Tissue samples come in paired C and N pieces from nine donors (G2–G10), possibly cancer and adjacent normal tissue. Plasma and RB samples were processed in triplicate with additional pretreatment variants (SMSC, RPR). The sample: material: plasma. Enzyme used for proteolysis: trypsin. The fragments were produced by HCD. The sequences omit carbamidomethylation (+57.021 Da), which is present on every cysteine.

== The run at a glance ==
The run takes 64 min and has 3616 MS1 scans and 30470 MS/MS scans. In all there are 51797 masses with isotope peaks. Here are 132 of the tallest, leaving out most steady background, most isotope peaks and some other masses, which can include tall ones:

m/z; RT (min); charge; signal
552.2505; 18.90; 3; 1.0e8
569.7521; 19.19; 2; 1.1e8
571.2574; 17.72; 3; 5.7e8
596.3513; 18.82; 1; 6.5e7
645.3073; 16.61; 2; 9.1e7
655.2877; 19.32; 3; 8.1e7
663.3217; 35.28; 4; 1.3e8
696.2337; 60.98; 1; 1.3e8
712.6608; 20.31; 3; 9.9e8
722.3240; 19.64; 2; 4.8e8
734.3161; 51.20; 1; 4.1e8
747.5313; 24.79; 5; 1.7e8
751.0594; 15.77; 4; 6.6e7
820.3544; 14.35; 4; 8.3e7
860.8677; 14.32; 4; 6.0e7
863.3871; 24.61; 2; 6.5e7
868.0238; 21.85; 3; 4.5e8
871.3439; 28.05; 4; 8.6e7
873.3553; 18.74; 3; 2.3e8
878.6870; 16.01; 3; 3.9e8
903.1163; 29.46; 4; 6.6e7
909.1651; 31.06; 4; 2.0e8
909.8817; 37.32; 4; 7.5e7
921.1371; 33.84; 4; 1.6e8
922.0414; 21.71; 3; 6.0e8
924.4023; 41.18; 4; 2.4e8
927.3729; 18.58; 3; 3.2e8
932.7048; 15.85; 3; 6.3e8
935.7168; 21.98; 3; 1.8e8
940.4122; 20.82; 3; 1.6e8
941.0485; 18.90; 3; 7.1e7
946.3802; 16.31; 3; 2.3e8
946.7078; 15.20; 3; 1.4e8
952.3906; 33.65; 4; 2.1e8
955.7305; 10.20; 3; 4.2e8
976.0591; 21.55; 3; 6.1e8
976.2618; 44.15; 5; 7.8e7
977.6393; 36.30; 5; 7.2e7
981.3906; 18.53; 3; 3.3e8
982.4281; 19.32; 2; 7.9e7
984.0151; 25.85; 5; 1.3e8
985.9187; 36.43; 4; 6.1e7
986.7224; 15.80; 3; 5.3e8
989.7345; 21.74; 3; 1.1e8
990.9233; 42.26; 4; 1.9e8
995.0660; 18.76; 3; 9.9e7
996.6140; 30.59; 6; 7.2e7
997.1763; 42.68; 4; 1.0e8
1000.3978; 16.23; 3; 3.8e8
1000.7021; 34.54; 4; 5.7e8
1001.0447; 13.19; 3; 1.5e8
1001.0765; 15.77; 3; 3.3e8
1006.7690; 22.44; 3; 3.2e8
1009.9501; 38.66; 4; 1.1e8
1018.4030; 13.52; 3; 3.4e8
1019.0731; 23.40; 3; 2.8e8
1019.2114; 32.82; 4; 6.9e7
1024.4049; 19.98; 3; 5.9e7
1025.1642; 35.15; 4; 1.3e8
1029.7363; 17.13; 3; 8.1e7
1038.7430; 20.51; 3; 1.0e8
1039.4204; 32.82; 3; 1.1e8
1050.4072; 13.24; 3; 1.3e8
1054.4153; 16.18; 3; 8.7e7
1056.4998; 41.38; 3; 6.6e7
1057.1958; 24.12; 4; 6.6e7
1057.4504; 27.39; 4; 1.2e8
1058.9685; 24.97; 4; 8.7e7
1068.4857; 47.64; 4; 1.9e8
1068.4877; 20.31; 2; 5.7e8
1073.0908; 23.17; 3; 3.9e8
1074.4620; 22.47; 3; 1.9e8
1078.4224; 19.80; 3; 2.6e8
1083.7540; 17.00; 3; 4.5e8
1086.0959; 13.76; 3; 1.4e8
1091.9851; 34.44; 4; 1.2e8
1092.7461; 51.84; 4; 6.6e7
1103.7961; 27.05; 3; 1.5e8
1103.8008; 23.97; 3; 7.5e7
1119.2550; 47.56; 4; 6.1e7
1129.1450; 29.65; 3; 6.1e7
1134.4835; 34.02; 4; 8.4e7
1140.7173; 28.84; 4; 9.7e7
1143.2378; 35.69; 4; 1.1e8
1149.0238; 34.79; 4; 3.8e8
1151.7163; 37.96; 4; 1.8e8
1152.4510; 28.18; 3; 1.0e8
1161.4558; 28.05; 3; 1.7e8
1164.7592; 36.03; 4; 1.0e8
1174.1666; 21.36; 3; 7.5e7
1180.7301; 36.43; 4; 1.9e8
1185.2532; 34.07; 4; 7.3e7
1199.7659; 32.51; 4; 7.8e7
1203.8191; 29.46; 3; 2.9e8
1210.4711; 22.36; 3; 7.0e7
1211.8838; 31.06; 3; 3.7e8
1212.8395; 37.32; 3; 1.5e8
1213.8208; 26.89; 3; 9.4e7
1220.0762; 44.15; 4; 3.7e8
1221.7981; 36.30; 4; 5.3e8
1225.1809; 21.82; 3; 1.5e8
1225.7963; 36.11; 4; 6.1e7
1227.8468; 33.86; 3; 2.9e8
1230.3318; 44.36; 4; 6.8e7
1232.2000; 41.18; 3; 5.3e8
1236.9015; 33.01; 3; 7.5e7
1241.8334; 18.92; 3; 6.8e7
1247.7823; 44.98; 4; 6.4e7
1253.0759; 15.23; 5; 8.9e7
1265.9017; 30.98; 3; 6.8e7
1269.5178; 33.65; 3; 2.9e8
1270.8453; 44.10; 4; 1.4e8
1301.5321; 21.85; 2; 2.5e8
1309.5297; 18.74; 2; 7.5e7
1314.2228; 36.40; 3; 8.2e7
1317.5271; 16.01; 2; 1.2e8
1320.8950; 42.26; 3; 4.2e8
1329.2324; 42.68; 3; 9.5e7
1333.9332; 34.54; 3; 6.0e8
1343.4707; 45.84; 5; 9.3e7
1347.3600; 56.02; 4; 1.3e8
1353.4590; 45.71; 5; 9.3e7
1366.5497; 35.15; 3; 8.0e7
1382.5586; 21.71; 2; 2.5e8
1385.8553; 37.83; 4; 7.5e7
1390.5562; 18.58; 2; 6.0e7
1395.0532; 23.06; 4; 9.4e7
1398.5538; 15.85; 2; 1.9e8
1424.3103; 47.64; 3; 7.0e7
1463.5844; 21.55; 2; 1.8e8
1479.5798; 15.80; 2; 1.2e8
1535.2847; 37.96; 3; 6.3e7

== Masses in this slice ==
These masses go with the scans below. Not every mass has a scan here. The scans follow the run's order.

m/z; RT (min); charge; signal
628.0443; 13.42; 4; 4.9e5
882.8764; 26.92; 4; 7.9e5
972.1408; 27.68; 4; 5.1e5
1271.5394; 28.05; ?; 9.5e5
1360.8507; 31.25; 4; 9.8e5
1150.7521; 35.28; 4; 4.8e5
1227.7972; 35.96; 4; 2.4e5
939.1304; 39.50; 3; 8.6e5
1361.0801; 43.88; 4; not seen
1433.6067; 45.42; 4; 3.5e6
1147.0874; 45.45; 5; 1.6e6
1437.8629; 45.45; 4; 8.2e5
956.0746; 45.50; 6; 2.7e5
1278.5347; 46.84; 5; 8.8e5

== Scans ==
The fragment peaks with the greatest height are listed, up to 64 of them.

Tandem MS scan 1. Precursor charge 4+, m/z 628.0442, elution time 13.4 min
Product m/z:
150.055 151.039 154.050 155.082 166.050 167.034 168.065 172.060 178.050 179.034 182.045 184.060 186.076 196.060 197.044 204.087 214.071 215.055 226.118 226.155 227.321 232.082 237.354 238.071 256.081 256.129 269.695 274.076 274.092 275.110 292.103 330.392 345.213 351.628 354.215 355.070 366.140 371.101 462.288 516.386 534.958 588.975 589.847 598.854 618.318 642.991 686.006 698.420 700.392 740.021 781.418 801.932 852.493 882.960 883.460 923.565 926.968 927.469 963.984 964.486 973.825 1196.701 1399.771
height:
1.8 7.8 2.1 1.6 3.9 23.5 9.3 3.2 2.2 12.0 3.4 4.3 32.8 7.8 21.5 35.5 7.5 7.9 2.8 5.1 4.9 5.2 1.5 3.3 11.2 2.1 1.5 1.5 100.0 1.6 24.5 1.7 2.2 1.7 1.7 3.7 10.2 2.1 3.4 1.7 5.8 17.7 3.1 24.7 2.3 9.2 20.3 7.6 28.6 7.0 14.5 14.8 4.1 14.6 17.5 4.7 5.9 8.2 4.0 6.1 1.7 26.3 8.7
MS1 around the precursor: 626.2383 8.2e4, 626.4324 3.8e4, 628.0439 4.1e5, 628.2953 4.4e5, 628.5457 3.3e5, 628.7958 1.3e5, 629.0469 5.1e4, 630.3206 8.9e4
Best candidate: none found

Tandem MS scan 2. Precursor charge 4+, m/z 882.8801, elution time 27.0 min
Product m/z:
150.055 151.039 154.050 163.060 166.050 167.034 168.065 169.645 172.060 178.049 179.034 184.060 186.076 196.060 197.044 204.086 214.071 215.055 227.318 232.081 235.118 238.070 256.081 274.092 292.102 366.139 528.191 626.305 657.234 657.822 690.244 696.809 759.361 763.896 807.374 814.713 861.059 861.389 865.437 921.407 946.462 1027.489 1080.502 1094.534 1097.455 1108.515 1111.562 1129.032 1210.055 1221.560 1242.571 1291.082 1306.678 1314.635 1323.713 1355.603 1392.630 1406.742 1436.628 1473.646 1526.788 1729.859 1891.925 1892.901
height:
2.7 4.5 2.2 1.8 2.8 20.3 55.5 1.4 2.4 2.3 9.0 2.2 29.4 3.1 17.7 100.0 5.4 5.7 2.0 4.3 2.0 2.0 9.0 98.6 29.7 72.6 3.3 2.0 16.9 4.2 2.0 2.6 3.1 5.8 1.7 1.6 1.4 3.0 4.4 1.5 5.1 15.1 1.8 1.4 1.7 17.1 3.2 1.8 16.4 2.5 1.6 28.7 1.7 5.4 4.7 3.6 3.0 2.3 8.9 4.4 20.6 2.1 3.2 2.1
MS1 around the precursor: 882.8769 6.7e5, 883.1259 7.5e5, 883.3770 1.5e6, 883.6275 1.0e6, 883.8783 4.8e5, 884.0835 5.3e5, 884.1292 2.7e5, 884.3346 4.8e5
Best candidate: no reliable match

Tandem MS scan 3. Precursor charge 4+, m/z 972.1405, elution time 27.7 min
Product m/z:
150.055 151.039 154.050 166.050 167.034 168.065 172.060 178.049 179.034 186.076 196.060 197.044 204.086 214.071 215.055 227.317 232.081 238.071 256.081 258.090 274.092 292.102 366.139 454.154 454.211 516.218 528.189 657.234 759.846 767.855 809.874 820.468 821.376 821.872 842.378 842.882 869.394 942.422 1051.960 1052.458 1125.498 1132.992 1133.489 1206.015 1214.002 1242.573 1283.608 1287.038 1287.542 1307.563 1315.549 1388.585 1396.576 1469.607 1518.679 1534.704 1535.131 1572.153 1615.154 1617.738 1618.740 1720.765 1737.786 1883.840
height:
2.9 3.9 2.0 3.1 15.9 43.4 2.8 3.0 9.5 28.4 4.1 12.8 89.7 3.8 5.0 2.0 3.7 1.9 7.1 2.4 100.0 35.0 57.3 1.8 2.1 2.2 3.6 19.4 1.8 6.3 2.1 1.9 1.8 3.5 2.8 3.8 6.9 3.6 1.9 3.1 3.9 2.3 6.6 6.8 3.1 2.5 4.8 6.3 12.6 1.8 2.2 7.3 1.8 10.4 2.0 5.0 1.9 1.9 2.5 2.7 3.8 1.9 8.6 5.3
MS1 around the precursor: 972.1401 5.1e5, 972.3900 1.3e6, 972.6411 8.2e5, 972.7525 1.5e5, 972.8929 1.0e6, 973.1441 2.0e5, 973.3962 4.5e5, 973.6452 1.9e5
Best candidate: no reliable match

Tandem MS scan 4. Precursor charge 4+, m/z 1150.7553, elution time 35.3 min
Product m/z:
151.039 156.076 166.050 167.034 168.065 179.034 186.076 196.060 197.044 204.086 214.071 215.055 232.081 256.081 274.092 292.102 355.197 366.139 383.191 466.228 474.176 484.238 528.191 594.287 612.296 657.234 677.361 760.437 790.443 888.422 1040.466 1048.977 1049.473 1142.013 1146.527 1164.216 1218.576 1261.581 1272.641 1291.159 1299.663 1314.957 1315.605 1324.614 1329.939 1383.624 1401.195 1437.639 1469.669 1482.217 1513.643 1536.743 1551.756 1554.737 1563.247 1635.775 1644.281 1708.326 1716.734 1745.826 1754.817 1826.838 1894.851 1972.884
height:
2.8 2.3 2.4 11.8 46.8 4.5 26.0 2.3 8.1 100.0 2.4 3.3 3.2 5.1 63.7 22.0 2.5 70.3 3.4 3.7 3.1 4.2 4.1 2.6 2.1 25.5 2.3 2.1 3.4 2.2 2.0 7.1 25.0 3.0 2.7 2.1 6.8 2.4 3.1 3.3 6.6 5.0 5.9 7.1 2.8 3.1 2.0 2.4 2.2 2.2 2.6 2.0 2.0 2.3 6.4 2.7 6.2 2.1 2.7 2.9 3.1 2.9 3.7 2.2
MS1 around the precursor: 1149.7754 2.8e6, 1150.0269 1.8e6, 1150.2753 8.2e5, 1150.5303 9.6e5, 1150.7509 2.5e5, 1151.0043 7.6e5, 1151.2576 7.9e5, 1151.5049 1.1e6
Best candidate: LNAAKALPQPQNVTSLLGCTH plus an N-glycan near 2367 Da; its composition is open, probability 0.90
Fragment annotation:
mz,ion
204.086,HexNAc oxonium
366.139,HexHexNAc oxonium
274.092,NeuAc-H2O oxonium
168.065,HexNAc-2H2O oxonium
186.076,HexNAc-H2O oxonium
657.234,HexHexNAcNeuAc oxonium
292.102,NeuAc oxonium
1563.247,Y5(2+)
528.191,Hex2HexNAc oxonium
474.176,y(4)
156.076,y(1)
1482.217,Y4(2+)
888.422,y(8)
1551.756,y(14)
1401.195,Y3(2+)

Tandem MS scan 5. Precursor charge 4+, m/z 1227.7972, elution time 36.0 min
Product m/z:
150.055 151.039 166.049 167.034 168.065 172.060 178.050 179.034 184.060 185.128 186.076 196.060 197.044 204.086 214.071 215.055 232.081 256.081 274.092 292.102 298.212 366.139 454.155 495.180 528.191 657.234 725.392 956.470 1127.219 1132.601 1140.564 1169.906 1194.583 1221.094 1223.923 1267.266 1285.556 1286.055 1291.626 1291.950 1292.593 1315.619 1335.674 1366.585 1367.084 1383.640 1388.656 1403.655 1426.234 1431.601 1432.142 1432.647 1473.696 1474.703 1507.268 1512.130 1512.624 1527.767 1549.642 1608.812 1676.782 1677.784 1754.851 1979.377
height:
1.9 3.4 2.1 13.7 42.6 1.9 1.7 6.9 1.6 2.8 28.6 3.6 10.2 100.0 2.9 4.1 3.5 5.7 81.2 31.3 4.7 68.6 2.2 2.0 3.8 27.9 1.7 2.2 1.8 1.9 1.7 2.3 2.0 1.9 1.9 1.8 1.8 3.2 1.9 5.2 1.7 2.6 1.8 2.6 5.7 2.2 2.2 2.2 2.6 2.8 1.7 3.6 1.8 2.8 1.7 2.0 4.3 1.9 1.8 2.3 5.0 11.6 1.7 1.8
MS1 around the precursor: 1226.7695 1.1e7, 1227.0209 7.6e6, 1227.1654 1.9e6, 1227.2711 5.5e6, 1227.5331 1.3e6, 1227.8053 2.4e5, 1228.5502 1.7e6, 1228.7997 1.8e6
Best candidate: no peptide assigned

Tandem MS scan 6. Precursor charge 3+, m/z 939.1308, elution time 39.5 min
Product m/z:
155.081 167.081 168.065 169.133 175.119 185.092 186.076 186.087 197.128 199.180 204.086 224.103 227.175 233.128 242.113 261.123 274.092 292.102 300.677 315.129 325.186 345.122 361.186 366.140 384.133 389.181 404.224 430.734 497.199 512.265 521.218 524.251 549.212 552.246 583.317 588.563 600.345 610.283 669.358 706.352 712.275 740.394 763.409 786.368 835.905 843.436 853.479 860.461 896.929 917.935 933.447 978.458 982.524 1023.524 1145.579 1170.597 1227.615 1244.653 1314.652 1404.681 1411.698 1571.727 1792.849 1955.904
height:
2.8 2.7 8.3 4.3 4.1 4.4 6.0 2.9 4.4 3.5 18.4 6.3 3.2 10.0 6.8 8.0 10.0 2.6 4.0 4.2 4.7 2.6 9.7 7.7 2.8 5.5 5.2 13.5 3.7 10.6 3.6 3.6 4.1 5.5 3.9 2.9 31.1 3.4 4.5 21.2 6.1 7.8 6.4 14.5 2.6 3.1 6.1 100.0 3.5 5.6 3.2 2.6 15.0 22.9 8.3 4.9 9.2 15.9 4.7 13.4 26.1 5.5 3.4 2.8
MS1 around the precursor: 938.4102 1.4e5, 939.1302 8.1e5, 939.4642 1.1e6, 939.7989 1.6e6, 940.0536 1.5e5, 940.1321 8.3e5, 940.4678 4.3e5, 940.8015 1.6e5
Best candidate: LLQEGQALEYVCPSGFYPYPVQTR, probability 0.99
Fragment annotation:
mz,ion
860.461,y(7)
600.345,y(5)
1411.698,y(12)
1023.524,y(8)
706.352,y(12)(2+)
1244.653,b(11)
982.524,b(9)
786.368,y(13)(2+)
430.734,y(7)(2+)
1404.681,b(12)
512.265,y(8)(2+)
233.128,internal-YP-CO
1227.615,y(10)
1145.579,b(10)
261.123,internal-YP
740.394,b(7)
242.113,internal-PSG
763.409,y(6)
224.103,internal-PSG-H2O
853.479,b(8)
552.246,internal-PSGFY
1571.727,y(13)
389.181,internal-PSGF
404.224,y(3)
1170.597,y(9)
1314.652,y(11)
325.186,internal-PVQ
669.358,b(6)
197.128,internal-PV
185.092,internal-PS
169.133,internal-PV-CO
315.129,internal-QEG
175.119,y(1)
300.677,y(5)(2+)
583.317,y(5)-NH3
199.180,a(2)
1792.849,b(16)
227.175,b(2)
933.447,precursor-NH3(3+)
843.436,y(7)-NH3
186.087,internal-GQ
1955.904,b(17)
167.081,internal-PS-H2O
835.905,y(14)(2+)
345.122,internal-CPS

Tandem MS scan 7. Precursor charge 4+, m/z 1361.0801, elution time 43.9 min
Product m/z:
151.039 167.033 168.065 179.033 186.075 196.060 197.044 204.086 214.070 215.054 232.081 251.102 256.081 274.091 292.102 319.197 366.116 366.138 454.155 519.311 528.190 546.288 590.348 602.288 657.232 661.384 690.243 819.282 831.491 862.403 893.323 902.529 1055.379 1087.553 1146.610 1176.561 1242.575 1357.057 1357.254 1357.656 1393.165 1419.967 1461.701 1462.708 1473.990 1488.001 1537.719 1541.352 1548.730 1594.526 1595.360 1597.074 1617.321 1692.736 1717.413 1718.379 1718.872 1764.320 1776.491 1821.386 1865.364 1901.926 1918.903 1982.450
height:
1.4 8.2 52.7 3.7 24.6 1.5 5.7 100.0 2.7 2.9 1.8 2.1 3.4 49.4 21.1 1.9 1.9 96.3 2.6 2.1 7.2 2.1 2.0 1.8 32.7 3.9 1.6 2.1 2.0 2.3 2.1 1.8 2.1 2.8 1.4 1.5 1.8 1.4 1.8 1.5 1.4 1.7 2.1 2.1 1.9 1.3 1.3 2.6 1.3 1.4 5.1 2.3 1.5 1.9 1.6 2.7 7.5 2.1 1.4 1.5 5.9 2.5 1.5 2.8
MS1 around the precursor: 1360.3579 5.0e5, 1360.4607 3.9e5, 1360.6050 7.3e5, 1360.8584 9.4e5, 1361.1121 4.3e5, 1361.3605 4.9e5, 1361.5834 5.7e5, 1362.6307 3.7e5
Best candidate: none found

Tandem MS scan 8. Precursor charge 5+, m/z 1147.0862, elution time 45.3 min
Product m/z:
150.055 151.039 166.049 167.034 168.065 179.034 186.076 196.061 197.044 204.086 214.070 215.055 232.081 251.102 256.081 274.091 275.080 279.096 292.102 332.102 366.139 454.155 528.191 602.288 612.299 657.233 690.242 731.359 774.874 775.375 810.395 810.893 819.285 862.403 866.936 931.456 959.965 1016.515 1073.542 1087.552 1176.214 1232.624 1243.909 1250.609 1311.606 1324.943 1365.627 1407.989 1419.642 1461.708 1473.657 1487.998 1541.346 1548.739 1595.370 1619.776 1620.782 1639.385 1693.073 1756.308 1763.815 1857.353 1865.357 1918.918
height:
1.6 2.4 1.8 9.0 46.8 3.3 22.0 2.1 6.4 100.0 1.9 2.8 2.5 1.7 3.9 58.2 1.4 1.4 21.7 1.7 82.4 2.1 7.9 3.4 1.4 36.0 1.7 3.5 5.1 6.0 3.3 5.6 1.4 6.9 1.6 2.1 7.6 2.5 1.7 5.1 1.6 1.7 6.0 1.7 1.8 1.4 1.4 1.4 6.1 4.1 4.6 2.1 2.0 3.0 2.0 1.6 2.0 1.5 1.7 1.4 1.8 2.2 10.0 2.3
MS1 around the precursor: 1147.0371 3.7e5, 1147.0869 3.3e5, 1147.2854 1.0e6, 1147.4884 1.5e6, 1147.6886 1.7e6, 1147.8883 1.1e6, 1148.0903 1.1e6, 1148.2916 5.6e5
Best candidate: NCGVN(HexNAc4Hex5NeuAc2)CSGDVFTALIGEIASPNYPKPYPENSR, probability 0.90
Fragment annotation:
mz,ion
204.086,HexNAc oxonium
366.139,HexHexNAc oxonium
274.091,NeuAc-H2O oxonium
168.065,HexNAc-2H2O oxonium
657.233,HexHexNAcNeuAc oxonium
186.076,HexNAc-H2O oxonium
292.102,NeuAc oxonium
1865.357,Y1(2+)
528.191,Hex2HexNAc oxonium
959.965,y(17)(2+)
862.403,y(7)
1419.642,Y4(3+)
1243.909,Y1(3+)
775.375,y(13)(2+) M+1
810.893,y(14)(2+) M+1
1087.552,y(9)
774.874,y(13)(2+)
1473.657,Y5(3+)
1461.708,y(12)
731.359,y(12)(2+)
602.288,y(5)
810.395,y(14)(2+)
1548.739,y(13)
1016.515,y(18)(2+)
1918.918,y(17)
931.456,y(16)(2+)
1620.782,y(14) M+1
1311.606,Y2(3+)
1763.815,Y0(2+)
1250.609,y(10)
332.102,b(3)
1232.624,y(22)(2+)
1176.214,Y0(3+)
1619.776,y(14)
866.936,y(15)(2+)
275.080,b(2)
1365.627,Y3(3+)

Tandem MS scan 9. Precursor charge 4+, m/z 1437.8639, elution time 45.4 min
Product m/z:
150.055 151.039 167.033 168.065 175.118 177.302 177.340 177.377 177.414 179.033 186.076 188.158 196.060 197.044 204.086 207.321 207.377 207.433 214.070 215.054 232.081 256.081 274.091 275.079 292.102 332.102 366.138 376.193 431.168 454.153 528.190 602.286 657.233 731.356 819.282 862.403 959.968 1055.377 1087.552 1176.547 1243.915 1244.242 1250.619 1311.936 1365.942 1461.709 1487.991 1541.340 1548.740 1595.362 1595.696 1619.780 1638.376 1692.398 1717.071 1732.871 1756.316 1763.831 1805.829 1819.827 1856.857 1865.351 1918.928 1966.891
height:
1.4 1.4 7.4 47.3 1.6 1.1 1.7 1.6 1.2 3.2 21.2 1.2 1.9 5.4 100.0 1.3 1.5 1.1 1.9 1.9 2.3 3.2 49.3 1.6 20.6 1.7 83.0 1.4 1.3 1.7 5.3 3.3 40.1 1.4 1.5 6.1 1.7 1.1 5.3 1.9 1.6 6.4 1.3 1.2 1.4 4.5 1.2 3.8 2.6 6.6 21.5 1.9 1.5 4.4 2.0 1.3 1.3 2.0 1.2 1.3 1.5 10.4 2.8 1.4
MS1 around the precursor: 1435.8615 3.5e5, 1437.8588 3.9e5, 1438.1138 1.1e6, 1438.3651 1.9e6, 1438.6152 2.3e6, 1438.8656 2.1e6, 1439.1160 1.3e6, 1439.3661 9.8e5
Best candidate: NCGVNCSGDVFTALIGEIASPNYPKPYPENSR with an N-glycan of about 2222 Da, composition not settled, probability 0.90
Fragment annotation:
mz,ion
204.086,HexNAc oxonium
366.138,HexHexNAc oxonium
274.091,NeuAc-H2O oxonium
168.065,HexNAc-2H2O oxonium
657.233,HexHexNAcNeuAc oxonium
186.076,HexNAc-H2O oxonium
292.102,NeuAc oxonium
1865.351,Y1(2+)
1244.242,Y1(3+) M+1
862.403,y(7)
528.190,Hex2HexNAc oxonium
1087.552,y(9)
1461.709,y(12)
602.286,y(5)
1918.928,y(17)
1548.740,y(13)
1763.831,Y0(2+)
1619.780,y(14)
959.968,y(17)(2+)
332.102,b(3)
1243.915,Y1(3+)
175.118,y(1)
275.079,b(2)
731.356,y(12)(2+)
376.193,y(3)
1966.891,Y2(2+)
431.168,b(4)
1732.871,y(15)
1250.619,y(10)

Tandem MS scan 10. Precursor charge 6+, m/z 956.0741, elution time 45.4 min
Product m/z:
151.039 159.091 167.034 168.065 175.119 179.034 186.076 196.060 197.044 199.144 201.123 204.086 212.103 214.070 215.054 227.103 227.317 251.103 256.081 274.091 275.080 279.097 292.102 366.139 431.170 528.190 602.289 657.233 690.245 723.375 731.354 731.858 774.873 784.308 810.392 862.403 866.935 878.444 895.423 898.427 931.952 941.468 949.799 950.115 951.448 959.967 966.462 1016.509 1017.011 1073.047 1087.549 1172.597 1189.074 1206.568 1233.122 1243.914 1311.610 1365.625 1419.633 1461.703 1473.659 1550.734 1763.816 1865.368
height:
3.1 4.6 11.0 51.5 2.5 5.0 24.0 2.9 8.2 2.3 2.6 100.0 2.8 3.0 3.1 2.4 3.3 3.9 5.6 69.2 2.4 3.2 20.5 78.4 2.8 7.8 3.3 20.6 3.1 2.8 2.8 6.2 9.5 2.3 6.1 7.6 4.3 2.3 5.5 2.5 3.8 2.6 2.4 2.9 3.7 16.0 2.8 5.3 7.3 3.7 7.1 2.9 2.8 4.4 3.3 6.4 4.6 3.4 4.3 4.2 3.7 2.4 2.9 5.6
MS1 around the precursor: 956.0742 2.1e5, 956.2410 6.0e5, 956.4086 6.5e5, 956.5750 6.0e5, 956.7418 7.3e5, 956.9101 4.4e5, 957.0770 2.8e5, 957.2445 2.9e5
Best candidate: NCGVN(HexNAc4Hex5NeuAc2)CSGDVFTALIGEIASPNYPKPYPENSR, probability 0.90
Fragment annotation:
mz,ion
204.086,HexNAc oxonium
366.139,HexHexNAc oxonium
274.091,NeuAc-H2O oxonium
168.065,HexNAc-2H2O oxonium
186.076,HexNAc-H2O oxonium
657.233,HexHexNAcNeuAc oxonium
292.102,NeuAc oxonium
959.967,y(17)(2+)
774.873,y(13)(2+)
528.190,Hex2HexNAc oxonium
862.403,y(7)
1017.011,y(18)(2+) M+1
1087.549,y(9)
1243.914,Y1(3+)
810.392,y(14)(2+)
1865.368,Y1(2+)
1016.509,y(18)(2+)
1311.610,Y2(3+)
866.935,y(15)(2+)
1419.633,Y4(3+)
1461.703,y(12)
1473.659,Y5(3+)
951.448,y(17)-NH3(2+)
1073.047,y(19)(2+)
1365.625,Y3(3+)
602.289,y(5)
1763.816,Y0(2+)
212.103,internal-PN
731.354,y(12)(2+)
431.170,b(4)
941.468,y(26)(3+)
175.119,y(1)
227.103,internal-PE
275.080,b(2)

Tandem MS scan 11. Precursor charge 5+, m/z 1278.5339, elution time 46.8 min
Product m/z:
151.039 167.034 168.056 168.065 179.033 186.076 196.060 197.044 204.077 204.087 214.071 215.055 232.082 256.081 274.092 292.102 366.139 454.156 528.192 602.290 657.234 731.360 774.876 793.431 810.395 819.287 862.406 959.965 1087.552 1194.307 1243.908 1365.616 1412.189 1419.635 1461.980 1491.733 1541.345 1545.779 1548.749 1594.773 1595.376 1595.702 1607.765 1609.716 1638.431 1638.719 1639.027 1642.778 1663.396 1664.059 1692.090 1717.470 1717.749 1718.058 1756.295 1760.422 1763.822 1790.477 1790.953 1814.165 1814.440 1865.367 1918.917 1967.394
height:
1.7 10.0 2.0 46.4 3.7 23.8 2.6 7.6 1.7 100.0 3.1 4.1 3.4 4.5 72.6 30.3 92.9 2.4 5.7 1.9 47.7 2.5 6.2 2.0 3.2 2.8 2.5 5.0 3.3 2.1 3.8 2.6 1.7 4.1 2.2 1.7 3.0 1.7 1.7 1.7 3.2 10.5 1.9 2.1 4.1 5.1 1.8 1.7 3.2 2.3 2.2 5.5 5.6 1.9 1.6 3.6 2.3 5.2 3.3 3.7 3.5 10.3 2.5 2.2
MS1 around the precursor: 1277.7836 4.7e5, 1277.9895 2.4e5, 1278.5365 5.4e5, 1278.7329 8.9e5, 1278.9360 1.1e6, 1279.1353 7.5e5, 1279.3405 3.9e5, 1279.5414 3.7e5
Best candidate: NCGVN(HexNAc5Hex6NeuAc3)CSGDVFTALIGEIASPNYPKPYPENSR as its M+1 isotope, probability 0.90
Fragment annotation:
mz,ion
204.087,HexNAc oxonium
366.139,HexHexNAc oxonium
274.092,NeuAc-H2O oxonium
657.234,HexHexNAcNeuAc oxonium
168.065,HexNAc-2H2O oxonium
292.102,NeuAc oxonium
186.076,HexNAc-H2O oxonium
1865.367,Y1(2+)
774.876,y(13)(2+)
528.192,Hex2HexNAc oxonium
959.965,y(17)(2+)
1419.635,Y4(3+)
1243.908,Y1(3+)
1087.552,y(9)
810.395,y(14)(2+)
1365.616,Y3(3+)
1918.917,y(17)
731.360,y(12)(2+)
862.406,y(7)
1763.822,Y0(2+)
602.290,y(5)
1491.733,y(27)(2+)
1548.749,y(13)

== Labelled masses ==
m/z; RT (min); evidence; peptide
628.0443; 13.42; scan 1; unlabelled
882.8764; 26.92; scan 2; unlabelled
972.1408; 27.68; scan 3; unlabelled
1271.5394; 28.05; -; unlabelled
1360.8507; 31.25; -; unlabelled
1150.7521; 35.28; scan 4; LNAAKALPQPQNVTSLLGCTH plus an N-glycan near 2367 Da; its composition is open
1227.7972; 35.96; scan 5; unlabelled
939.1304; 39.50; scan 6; LLQEGQALEYVCPSGFYPYPVQTR
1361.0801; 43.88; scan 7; unlabelled
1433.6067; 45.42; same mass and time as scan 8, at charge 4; NCGVN(HexNAc4Hex5NeuAc2)CSGDVFTALIGEIASPNYPKPYPENSR
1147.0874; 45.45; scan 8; NCGVN(HexNAc4Hex5NeuAc2)CSGDVFTALIGEIASPNYPKPYPENSR
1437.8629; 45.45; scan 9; NCGVNCSGDVFTALIGEIASPNYPKPYPENSR, glycosylated (about 2222 Da of glycan, composition uncertain)
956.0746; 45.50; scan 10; NCGVN(HexNAc4Hex5NeuAc2)CSGDVFTALIGEIASPNYPKPYPENSR
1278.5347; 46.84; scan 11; NCGVN(HexNAc5Hex6NeuAc3)CSGDVFTALIGEIASPNYPKPYPENSR as its M+1 isotope